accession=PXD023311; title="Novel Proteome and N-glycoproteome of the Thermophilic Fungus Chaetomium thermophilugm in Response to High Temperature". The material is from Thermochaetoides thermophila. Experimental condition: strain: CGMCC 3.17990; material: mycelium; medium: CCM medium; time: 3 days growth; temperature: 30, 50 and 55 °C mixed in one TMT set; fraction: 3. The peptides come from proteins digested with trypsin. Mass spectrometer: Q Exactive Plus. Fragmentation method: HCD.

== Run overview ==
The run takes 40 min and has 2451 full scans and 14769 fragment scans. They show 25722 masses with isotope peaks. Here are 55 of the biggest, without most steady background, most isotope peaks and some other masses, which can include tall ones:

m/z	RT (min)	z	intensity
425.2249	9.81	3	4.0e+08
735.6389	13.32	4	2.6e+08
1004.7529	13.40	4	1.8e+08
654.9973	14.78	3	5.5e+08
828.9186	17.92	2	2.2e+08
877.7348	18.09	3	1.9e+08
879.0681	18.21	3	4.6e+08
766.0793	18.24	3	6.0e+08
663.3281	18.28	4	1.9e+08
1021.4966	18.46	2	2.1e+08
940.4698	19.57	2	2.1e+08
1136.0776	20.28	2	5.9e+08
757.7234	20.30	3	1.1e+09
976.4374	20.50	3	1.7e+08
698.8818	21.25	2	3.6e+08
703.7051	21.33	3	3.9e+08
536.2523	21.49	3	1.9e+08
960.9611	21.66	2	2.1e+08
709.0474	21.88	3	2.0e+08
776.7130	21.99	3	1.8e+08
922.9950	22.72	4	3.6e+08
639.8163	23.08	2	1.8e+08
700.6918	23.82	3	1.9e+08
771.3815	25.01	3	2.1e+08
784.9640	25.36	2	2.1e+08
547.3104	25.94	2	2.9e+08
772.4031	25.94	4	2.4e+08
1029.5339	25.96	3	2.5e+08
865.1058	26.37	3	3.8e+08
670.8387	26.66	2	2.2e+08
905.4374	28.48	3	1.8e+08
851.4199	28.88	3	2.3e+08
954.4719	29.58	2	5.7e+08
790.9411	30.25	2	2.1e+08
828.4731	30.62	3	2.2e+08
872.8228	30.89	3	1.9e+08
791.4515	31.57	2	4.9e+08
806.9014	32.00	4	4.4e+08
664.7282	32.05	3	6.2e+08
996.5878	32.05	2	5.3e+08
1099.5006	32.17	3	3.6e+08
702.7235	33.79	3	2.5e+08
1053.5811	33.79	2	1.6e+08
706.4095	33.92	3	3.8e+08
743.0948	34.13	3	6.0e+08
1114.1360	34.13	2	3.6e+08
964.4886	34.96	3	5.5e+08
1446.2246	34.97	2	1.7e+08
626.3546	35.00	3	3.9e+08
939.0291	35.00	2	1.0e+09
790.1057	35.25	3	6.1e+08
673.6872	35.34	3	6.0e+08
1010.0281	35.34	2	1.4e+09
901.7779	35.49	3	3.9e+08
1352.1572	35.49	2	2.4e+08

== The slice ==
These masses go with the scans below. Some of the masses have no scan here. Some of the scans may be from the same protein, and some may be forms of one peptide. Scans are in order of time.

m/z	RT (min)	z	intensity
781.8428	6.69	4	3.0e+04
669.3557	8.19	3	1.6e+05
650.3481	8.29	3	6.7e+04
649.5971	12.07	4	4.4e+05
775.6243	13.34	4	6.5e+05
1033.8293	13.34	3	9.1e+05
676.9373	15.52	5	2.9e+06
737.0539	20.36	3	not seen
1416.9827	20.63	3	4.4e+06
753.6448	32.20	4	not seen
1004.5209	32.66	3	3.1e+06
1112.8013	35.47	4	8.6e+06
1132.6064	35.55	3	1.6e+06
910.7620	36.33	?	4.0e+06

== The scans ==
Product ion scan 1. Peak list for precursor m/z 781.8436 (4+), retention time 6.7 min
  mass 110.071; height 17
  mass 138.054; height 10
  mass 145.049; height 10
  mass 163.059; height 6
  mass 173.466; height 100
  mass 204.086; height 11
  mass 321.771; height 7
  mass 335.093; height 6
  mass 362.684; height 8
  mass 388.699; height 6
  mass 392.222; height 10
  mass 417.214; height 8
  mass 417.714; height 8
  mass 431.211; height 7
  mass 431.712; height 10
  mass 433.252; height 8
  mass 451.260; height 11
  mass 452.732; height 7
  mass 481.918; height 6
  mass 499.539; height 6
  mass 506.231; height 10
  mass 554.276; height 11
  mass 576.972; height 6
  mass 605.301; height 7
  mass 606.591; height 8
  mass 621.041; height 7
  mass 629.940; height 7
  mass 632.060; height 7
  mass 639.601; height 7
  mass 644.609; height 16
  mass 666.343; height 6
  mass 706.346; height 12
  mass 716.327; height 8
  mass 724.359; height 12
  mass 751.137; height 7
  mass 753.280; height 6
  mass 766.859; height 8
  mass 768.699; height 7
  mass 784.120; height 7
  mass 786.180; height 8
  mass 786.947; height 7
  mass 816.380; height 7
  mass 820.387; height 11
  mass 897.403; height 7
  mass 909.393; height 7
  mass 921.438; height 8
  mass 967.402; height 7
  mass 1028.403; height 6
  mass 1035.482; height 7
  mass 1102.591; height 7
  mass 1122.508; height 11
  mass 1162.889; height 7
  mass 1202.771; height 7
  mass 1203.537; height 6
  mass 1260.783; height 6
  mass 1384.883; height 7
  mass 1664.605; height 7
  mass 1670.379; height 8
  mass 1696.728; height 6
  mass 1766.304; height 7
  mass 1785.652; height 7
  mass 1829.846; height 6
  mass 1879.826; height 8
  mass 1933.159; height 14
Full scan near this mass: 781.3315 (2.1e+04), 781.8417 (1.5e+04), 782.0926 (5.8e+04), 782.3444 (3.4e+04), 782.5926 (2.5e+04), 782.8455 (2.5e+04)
Peptide call: (+229.16)-QNHDHASGTSHN(+0.98)ADDNASNTNTNTNTR [55%] / (+229.16)-QNHDHASGTSHNADDN(+0.98)ASNTNTNTNTR [15%] / (+229.16)-QNHDHASGTSHNADDNASNTNTNTNTR isolated at M+1 [10%]
Interpreted peaks (best match):
110.071  immonium H
362.684  b_4^2+
431.211  b_5^2+
506.231  b_12^3+
605.301  y_5
606.591  b_15^3+
644.609  b_16^3+
706.346  y_6
724.359  b_4
820.387  y_7
909.393  b_15^2+
921.438  y_8
1035.482  y_9
1122.508  y_10

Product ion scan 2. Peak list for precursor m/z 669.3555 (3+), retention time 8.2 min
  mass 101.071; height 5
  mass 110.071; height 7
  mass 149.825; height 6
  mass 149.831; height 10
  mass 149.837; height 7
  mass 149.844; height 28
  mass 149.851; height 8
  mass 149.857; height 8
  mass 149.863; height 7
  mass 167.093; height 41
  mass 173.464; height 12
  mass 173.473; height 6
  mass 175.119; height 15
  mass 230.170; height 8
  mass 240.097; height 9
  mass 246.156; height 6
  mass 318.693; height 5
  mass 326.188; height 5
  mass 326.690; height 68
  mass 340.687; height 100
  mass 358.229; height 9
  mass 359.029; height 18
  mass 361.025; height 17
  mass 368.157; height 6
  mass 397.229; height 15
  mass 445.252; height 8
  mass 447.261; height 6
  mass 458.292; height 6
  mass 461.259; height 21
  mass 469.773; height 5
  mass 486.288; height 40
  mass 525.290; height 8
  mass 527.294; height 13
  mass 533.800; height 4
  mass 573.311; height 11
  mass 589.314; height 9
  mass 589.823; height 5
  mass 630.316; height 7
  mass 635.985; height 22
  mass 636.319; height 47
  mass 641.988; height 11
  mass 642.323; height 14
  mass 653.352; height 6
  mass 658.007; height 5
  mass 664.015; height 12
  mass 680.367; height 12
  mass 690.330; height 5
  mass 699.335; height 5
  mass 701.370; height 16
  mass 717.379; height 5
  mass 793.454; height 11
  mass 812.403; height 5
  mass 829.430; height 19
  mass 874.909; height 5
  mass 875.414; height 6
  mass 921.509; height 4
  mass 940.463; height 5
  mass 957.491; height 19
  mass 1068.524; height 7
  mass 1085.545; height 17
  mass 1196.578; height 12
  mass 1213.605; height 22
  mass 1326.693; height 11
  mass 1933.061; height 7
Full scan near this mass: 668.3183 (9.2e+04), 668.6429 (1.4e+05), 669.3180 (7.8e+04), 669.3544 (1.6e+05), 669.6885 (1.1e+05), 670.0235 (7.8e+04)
Peptide call: (+229.16)-QQH(+57.02)IQQQQQQAQAR [90%]
Interpreted peaks:
101.071  immonium Q
110.071  immonium H
175.119  y_1
230.170  whole tag
246.156  y_2
340.687  b_3^2+
358.229  b_1
397.229  b_4^2+
445.252  y_4
458.292  a_2
461.259  b_5^2+
486.288  b_2
525.290  b_6^2+
573.311  y_5
589.314  b_7^2+
653.352  b_8^2+
680.367  b_3
701.370  y_6
717.379  b_9^2+
793.454  b_4
812.403  y_7-NH3
829.430  y_7
921.509  b_5
940.463  y_8-NH3
957.491  y_8
1068.524  y_9-NH3
1085.545  y_9
1196.578  y_10-NH3
1213.605  y_10
1326.693  y_11

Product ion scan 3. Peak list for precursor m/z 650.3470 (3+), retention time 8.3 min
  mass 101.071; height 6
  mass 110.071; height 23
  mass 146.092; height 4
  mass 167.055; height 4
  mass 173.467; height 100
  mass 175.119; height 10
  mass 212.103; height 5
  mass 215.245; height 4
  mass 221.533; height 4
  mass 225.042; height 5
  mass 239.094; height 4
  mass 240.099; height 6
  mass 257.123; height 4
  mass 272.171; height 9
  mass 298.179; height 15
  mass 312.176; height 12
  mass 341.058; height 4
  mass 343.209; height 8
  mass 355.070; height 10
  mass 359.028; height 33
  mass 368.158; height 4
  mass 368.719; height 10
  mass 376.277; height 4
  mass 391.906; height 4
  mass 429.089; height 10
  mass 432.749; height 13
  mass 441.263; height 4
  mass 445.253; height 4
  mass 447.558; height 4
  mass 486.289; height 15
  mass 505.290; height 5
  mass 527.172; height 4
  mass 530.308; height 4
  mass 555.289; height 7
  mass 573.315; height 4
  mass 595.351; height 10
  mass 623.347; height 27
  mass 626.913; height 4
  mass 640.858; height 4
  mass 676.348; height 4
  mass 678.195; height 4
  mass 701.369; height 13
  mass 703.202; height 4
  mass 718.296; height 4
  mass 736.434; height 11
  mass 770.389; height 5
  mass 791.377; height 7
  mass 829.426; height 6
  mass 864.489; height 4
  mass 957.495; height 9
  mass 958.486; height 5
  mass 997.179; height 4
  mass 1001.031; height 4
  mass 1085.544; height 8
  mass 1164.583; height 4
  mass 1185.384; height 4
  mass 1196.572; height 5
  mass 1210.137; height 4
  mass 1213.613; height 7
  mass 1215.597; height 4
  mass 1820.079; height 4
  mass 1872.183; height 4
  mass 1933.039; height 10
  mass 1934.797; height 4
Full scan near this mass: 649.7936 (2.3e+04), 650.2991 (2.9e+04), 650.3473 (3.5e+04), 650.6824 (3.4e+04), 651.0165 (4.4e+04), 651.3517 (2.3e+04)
Against scan 2, this peptide measures about 57.03 Da lighter. Shared peaks include that scan's y_1, y_4, y_5, y_6, y_7, y_8, y_9 and y_10. Moved by the same mass, divided by the ion's charge: scan 2's b_3 to 623.347, b_3^2+ to 312.176, b_4 to 736.434, b_4^2+ to 368.719, b_5 to 864.489.
Peptide call: (+229.16)-QQHIQQQQQQAQAR [99%]
Interpreted peaks:
101.071  immonium Q
110.071  immonium H
175.119  y_1
312.176  b_3^2+
368.719  b_4^2+
432.749  b_5^2+
445.253  y_4
486.289  b_2
573.315  y_5
595.351  a_3
623.347  b_3
701.369  y_6
736.434  b_4
829.426  y_7
864.489  b_5
957.495  y_8
1085.544  y_9
1196.572  y_10-NH3
1213.613  y_10

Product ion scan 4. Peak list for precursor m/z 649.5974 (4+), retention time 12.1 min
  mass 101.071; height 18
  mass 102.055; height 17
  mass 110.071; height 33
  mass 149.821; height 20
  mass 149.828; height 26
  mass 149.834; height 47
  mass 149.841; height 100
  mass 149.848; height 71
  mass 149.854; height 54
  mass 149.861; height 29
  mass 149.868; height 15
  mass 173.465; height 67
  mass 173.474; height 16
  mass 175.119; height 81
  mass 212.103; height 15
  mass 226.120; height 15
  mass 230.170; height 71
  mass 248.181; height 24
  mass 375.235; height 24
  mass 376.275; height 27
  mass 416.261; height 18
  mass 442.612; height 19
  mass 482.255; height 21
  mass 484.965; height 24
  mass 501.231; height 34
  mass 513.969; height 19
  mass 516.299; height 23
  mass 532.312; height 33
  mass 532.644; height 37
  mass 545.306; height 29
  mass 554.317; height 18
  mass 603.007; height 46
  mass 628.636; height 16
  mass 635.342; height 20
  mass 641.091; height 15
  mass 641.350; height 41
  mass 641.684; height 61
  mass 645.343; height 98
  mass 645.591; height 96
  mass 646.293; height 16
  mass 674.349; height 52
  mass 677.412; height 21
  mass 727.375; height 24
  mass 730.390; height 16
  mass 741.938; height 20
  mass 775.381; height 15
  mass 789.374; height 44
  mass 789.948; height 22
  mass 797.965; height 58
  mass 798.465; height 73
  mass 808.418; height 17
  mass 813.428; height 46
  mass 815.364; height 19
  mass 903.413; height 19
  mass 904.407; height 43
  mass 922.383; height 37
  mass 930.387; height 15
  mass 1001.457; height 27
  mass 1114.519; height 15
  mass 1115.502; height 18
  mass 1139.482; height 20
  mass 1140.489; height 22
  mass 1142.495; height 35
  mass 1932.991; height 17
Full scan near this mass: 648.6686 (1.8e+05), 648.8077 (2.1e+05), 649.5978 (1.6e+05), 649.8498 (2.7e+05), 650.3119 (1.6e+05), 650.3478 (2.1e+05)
Peptide call: (+229.16)-K(+229.16)QQRPQQQGGPN(+0.98)DEELQR [85%]
Interpreted peaks:
101.071  immonium Q
102.055  immonium E
175.119  y_1
212.103  internal-GGP
230.170  whole tag
416.261  y_3
501.231  y_8^2+
532.312  b_10^3+
532.644  b_10^3+ 13C
545.306  y_4
603.007  b_12^3+
641.350  b_13^3+
641.684  b_13^3+ 13C
645.343  precursor-NH3^4+
645.591  precursor-NH3^4+ 13C
674.349  y_5
727.375  b_15^3+
789.374  y_6
797.965  b_10^2+
798.465  b_10^2+ 13C
904.407  y_7
1001.457  y_8
1115.502  y_10

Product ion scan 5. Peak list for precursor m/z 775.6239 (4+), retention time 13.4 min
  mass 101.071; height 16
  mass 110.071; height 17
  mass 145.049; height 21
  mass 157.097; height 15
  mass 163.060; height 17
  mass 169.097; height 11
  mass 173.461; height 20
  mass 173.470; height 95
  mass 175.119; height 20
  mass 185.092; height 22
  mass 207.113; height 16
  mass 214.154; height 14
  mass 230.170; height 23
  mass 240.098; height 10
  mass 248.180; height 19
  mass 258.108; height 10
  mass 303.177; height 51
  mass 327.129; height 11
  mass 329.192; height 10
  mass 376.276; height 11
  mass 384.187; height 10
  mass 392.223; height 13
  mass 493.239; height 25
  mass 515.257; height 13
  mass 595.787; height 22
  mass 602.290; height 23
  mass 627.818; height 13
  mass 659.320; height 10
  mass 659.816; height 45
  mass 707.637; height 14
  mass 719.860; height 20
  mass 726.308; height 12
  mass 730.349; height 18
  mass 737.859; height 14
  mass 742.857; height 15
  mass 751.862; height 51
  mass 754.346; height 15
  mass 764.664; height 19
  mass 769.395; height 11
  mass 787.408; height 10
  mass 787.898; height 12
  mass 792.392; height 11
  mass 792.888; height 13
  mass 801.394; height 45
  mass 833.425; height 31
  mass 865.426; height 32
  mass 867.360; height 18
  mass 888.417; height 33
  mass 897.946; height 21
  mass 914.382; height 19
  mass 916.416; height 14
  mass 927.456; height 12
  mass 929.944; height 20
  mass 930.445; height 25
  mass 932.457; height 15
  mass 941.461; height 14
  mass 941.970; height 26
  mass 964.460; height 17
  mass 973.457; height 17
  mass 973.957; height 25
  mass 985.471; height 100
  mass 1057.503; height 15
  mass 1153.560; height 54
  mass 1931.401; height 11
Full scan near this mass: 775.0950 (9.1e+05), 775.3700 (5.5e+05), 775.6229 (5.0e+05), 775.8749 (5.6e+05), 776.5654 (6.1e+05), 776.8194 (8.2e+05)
Peptide call: (+229.16)-M(+15.99)QSRPESEQPSVQESPAPSAQSPDQR isolated at M+1 [99%]
Interpreted peaks:
101.071  immonium Q
157.097  internal-PS-CO
169.097  internal-PA
175.119  y_1
185.092  internal-PS
230.170  whole tag
240.098  internal-EQ-H2O
258.108  internal-EQ
303.177  y_2
384.187  internal-PSAQ
493.239  y_9^2+
515.257  y_4
595.787  b_8^2+
602.290  y_5
659.816  b_9^2+
730.349  y_6
742.857  b_11-H2O^2+
751.862  b_11^2+
792.392  b_12-H2O^2+
792.888  b_12-NH3^2+
801.394  y_7
865.426  b_13^2+
888.417  y_8
929.944  b_14^2+
930.445  b_14^2+ 13C
964.460  b_15-H2O^2+
973.457  b_15^2+
973.957  b_15^2+ 13C
985.471  y_9
1057.503  b_17^2+
1153.560  y_11

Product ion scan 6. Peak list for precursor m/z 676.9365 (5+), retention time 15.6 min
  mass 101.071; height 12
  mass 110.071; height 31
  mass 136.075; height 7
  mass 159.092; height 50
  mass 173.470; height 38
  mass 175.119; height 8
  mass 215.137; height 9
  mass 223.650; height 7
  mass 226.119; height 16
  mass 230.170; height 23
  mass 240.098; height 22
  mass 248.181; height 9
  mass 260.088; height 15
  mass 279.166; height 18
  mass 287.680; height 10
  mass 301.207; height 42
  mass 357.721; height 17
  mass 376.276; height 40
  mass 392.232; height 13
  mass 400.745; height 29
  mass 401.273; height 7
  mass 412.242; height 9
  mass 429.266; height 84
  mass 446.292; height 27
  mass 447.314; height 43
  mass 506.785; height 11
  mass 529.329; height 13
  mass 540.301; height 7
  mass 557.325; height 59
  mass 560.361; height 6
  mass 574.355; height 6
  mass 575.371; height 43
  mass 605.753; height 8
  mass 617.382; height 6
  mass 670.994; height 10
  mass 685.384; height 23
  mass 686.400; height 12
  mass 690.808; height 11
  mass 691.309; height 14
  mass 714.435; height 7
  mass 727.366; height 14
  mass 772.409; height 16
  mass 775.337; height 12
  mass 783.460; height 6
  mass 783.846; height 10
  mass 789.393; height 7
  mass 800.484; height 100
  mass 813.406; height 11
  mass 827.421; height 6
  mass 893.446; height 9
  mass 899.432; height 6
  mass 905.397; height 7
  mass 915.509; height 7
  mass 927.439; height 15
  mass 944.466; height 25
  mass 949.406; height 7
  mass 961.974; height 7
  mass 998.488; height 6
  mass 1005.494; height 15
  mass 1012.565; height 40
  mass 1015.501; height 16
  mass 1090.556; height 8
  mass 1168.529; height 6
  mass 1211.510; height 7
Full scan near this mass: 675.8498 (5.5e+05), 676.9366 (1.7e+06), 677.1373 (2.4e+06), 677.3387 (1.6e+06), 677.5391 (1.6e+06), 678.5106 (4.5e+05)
Peptide call: (+229.16)-AQQQSGDAWGISHDQHQQHPDPQQAK(+229.16) [99%]
Interpreted peaks:
101.071  immonium Q
110.071  immonium H
159.092  immonium W
226.119  internal-PQ
230.170  whole tag
260.088  internal-SGD
301.207  b_1
376.276  y_1
392.232  y_5-NH3^2+
400.745  y_5^2+
401.273  a_2
412.242  b_2-NH3
429.266  b_2
447.314  y_2
506.785  y_7^2+
529.329  a_3
540.301  b_3-NH3
557.325  b_3
575.371  y_3
685.384  b_4
686.400  y_4-NH3
727.366  y_17^3+
772.409  b_5
783.460  y_5-NH3
789.393  y_18^3+
800.484  y_5
827.421  y_12-NH3^2+
893.446  y_13^2+
899.432  y_22^3+
915.509  y_6
927.439  b_7-NH3
944.466  b_7
961.974  y_14^2+
1005.494  y_15^2+
1012.565  y_7
1015.501  b_8

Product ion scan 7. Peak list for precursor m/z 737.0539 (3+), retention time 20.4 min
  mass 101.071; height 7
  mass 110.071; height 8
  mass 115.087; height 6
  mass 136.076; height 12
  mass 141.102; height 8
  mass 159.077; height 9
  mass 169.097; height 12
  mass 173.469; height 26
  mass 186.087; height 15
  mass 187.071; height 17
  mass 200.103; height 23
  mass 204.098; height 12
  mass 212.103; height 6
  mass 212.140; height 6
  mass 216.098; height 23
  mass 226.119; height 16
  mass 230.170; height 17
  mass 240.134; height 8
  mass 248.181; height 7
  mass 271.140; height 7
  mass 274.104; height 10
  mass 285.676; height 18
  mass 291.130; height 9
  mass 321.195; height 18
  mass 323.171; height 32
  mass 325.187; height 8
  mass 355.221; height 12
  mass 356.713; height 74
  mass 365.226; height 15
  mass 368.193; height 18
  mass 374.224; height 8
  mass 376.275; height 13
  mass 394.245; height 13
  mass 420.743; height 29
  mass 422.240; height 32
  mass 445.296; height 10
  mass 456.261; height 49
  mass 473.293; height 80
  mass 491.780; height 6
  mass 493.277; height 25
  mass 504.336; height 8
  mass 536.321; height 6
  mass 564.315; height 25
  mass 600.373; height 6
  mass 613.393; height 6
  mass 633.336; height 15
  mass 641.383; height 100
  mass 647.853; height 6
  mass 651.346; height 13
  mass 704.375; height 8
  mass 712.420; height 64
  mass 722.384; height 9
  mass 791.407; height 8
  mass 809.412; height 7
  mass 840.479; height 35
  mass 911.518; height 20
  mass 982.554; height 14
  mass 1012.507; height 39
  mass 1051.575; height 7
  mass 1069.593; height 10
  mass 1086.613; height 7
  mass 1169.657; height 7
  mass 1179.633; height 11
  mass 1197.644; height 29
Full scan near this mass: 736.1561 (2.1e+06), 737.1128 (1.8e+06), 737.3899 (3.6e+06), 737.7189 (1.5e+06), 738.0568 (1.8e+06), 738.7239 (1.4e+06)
Peptide call: (+229.16)-GSVPAAQAASQPPQVAASASQG [99%]
Interpreted peaks:
101.071  immonium Q
141.102  internal-PA-CO
159.077  internal-AS
169.097  internal-PA
186.087  y_2-H2O
187.071  y_2-NH3
200.103  internal-AQ
204.098  y_2
216.098  internal-SQ
226.119  internal-QP
230.170  whole tag
240.134  internal-PAA
271.140  internal-AAQ
274.104  y_3-NH3
291.130  y_3
323.171  internal-QPP
325.187  internal-PQV
368.193  internal-PAAQ
374.224  b_2
422.240  internal-PPQV
445.296  a_3
473.293  b_3
493.277  internal-PPQVA
564.315  internal-PPQVAA
613.393  a_5
641.383  b_5
712.420  b_6
840.479  b_7
911.518  b_8
982.554  b_9
1012.507  y_11
1051.575  b_10-H2O
1069.593  b_10
1169.657  a_11
1179.633  b_11-H2O
1197.644  b_11

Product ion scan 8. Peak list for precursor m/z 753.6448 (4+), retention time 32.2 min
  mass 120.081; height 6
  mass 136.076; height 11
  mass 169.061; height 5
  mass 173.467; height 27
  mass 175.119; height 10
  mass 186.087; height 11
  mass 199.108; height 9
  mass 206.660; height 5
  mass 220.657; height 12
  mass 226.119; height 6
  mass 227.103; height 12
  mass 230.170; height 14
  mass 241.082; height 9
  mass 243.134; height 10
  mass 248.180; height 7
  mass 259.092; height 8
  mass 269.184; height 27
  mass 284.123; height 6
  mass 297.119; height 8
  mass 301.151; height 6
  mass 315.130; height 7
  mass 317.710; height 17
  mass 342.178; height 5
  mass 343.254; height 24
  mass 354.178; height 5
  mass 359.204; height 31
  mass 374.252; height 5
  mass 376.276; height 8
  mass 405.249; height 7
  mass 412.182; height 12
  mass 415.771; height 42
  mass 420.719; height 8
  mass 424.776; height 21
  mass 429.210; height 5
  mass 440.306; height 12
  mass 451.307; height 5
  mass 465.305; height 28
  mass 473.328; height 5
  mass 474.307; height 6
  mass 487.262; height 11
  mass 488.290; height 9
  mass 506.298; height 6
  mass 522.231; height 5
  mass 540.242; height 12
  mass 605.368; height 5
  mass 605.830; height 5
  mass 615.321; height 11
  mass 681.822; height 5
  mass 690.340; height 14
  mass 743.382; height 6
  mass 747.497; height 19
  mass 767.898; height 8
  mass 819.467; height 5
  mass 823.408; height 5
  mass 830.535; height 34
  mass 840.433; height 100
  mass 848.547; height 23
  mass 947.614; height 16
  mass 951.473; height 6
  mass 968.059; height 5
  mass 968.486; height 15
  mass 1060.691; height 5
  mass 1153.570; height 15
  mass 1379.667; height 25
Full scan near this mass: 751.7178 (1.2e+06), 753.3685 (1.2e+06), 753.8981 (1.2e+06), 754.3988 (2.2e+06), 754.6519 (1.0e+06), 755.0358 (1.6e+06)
Peptide call: (+229.16)-LPPPLTVLEEEGQPEGQQPQQQPSR [99%]
Interpreted peaks:
175.119  y_1
186.087  internal-GQ
199.108  internal-PE-CO
226.119  internal-QP
227.103  internal-PE
230.170  whole tag
241.082  internal-EE-H2O
243.134  internal-LE
259.092  internal-EE
284.123  internal-PEG
297.119  internal-EGQ-H2O
315.130  internal-EGQ
342.178  y_3-NH3
343.254  b_1
354.178  internal-QQP
359.204  y_3
405.249  internal-PPPL
412.182  internal-EGQP
420.719  y_7^2+
440.306  b_2
487.262  y_4
506.298  internal-PPPLT
540.242  internal-PEGQQ
605.368  internal-PPPLTV
615.321  y_5
681.822  y_12-NH3^2+
690.340  y_12^2+
743.382  y_6
747.497  b_5
823.408  y_7-NH3
830.535  b_6-H2O
840.433  y_7
848.547  b_6
947.614  b_7
968.486  y_8
1060.691  b_8
1153.570  y_10
1379.667  y_12

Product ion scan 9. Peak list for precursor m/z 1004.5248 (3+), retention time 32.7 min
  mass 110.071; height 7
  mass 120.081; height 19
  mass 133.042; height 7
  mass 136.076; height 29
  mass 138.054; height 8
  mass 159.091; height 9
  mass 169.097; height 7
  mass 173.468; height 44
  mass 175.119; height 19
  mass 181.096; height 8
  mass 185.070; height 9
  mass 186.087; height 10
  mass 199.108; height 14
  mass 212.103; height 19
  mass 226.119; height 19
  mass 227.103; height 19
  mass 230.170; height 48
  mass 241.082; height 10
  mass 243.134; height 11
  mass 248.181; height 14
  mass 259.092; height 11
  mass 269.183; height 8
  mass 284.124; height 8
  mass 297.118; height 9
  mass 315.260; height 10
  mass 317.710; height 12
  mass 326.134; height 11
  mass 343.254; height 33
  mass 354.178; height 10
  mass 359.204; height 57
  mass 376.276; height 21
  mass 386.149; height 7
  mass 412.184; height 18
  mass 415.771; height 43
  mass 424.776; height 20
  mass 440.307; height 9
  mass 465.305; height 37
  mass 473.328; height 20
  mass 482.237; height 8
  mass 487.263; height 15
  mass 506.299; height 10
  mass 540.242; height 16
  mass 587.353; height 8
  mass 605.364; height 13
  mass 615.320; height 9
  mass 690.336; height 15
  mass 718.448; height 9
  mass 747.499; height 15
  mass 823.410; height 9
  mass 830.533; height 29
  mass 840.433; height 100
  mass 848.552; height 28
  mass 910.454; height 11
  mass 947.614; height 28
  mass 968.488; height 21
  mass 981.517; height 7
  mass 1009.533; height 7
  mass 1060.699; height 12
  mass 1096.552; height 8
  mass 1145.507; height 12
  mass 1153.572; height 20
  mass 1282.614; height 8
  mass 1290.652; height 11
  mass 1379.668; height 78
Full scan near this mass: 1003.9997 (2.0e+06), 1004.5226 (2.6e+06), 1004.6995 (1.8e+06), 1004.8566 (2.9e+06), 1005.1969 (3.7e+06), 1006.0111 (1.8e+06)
The same neutral mass as scan 8, in a different charge state and at about the same time. Shared peaks include that scan's y_3, y_4, y_5, y_7, y_8, y_10, y_12 and y_12^2+.
Peptide call: (+229.16)-LPPPLTVLEEEGQPEGQQPQQQPSR [99%]
Interpreted peaks:
175.119  y_1
186.087  internal-GQ
199.108  internal-PE-CO
226.119  internal-QP
227.103  internal-PE
230.170  whole tag
241.082  internal-EE-H2O
243.134  internal-LE
259.092  internal-EE
284.124  internal-PEG
315.260  a_1
343.254  b_1
354.178  internal-QQP
359.204  y_3
412.184  internal-EGQP
440.307  b_2
482.237  internal-QQPQ
487.263  y_4
506.299  internal-PPPLT
540.242  internal-PEGQQ
605.364  internal-PPPLTV
615.320  y_5
690.336  y_12^2+
747.499  b_5
823.410  y_7-NH3
830.533  b_6-H2O
840.433  y_7
848.552  b_6
947.614  b_7
968.488  y_8
1060.699  b_8
1096.552  y_9
1153.572  y_10
1282.614  y_11
1379.668  y_12

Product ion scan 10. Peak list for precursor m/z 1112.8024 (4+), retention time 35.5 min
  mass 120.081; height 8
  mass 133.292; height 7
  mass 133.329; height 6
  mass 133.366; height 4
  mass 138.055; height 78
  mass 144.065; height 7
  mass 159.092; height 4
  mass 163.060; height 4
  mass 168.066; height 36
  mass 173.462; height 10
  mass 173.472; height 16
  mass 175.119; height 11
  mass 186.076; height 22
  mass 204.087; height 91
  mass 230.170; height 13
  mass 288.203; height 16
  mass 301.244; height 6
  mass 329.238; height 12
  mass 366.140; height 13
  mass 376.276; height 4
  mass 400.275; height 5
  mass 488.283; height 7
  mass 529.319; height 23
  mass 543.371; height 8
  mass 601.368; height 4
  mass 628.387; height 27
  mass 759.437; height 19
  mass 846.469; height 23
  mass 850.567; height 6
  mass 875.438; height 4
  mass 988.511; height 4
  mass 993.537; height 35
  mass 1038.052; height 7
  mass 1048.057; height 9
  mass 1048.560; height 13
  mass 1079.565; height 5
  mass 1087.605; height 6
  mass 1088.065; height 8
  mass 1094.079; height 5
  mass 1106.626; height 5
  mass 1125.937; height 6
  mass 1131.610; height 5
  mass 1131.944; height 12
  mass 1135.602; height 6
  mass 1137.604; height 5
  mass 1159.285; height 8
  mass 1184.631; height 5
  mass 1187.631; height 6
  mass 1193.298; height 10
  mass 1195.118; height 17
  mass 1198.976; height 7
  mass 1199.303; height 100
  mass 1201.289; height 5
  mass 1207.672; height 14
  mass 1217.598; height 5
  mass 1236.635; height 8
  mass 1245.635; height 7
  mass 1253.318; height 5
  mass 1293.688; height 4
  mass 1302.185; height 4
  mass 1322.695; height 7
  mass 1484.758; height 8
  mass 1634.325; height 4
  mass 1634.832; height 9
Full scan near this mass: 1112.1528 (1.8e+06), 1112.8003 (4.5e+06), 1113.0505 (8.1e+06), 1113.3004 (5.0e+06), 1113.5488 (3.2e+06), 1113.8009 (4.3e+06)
Peptide call: (+229.16)-VAEVPSFQWLDRN(+1054.37)VTVDTLFSGTLAEIR isolated at M+1 [90%]
Interpreted peaks:
120.081  immonium F
138.055  HexNAc fragment
144.065  HexNAc fragment
159.092  immonium W
168.066  HexNAc-2H2O
175.119  y_1
186.076  HexNAc-H2O
204.087  HexNAc
230.170  whole tag
288.203  y_2
301.244  a_1
329.238  b_1
366.140  HexHexNAc
400.275  b_2
488.283  y_4
529.319  b_3
601.368  y_5
628.387  b_4
759.437  y_7
846.469  y_8
993.537  y_9
1087.605  b_8
1106.626  y_10
1131.610  Y0^3+
1131.944  Y0^3+ 13C
1199.303  Y1^3+
1207.672  y_11
1322.695  y_12
1484.758  b_11-NH3

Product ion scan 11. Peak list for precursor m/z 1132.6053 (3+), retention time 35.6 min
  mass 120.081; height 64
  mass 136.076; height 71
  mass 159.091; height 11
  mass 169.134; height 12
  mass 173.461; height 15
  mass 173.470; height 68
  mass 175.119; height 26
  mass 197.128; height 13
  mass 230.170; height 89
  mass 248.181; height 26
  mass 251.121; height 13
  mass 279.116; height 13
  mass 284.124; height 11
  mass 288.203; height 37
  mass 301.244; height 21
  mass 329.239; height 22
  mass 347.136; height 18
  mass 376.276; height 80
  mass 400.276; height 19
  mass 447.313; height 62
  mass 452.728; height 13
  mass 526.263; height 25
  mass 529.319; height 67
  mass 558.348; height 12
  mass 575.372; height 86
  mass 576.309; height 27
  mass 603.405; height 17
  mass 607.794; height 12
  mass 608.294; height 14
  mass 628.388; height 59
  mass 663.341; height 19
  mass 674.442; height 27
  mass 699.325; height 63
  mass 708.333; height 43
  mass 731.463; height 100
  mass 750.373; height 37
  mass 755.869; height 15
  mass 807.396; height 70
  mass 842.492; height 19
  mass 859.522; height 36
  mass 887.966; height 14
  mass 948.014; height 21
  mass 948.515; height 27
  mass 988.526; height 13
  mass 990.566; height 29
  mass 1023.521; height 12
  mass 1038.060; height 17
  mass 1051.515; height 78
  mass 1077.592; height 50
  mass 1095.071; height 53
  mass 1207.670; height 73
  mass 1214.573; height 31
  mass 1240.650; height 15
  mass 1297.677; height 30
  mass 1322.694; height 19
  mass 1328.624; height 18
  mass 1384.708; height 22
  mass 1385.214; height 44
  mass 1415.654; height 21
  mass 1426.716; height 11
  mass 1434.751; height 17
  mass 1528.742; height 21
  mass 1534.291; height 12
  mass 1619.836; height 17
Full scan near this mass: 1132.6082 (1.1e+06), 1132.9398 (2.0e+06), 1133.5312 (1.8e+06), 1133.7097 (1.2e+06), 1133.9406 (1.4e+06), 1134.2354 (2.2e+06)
Peptide call: (+229.16)-VAEVPSFQWLDRN(+0.98)VTVDTLFSGTLAEIR isolated at M+2 [40%] / (+229.16)-VAEVPSFQWLDRNVTVDTLFSGTLAEIR isolated at M+3 [40%] / (+229.16)-VAEVPSFQ(+0.98)WLDRNVTVDTLFSGTLAEIR isolated at M+2 [10%]
Interpreted peaks (best match):
120.081  immonium F
159.091  immonium W
175.119  y_1
230.170  whole tag
288.203  y_2
301.244  a_1
329.239  b_1
400.276  b_2
529.319  b_3
628.388  b_4
1207.670  y_11
1322.694  y_12

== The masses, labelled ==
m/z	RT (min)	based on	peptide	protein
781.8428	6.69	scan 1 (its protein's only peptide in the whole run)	(+229.16)-QNHDHASGTSHN(+0.98)ADDNASNTNTNTNTR (uncertain)	Putative specific RNA polymerase II transcription factor (G0SA66), if the peptide is right (rests on one peptide)
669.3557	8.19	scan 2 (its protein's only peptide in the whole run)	(+229.16)-QQH(+57.02)IQQQQQQAQAR	Putative specific RNA polymerase II transcription factor (G0SA66) (rests on one peptide)
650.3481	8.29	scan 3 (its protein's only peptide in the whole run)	(+229.16)-QQHIQQQQQQAQAR	Putative specific RNA polymerase II transcription factor (G0SA66) (rests on one peptide)
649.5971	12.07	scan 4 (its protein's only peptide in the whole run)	(+229.16)-K(+229.16)QQRPQQQGGPN(+0.98)DEELQR	C3H1-type domain-containing protein (G0SE68) (rests on one peptide)
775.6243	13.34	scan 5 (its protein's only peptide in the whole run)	(+229.16)-M(+15.99)QSRPESEQPSVQESPAPSAQSPDQR isolated at M+1	C2H2-type domain-containing protein (G0SA95) (rests on one peptide)
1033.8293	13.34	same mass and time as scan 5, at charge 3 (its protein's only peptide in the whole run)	(+229.16)-M(+15.99)QSRPESEQPSVQESPAPSAQSPDQR isolated at M+1	C2H2-type domain-containing protein (G0SA95) (rests on one peptide)
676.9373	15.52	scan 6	(+229.16)-AQQQSGDAWGISHDQHQQHPDPQQAK(+229.16)	Uncharacterized protein (G0SA34)
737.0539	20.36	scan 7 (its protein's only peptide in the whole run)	(+229.16)-GSVPAAQAASQPPQVAASASQG	5'-3' exoribonuclease 1 (G0S7R0) (rests on one peptide)
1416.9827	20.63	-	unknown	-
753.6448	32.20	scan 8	(+229.16)-LPPPLTVLEEEGQPEGQQPQQQPSR	Uncharacterized protein (G0SA34)
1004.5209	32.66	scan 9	(+229.16)-LPPPLTVLEEEGQPEGQQPQQQPSR	Uncharacterized protein (G0SA34)
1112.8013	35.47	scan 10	(+229.16)-VAEVPSFQWLDRN(+1054.37)VTVDTLFSGTLAEIR isolated at M+1	Glucanase (G0SD43)
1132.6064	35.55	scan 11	(+229.16)-VAEVPSFQWLDRN(+0.98)VTVDTLFSGTLAEIR isolated at M+2 (uncertain)	Glucanase (G0SD43)
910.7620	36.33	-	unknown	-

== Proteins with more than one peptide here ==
- Scans 6, 8 and 9: 2 peptides of Uncharacterized protein (CTHT_0040850, G0SA34, Chaetomium thermophilum). These scans cover residues 242-266 and 350-375 of its 424 residues.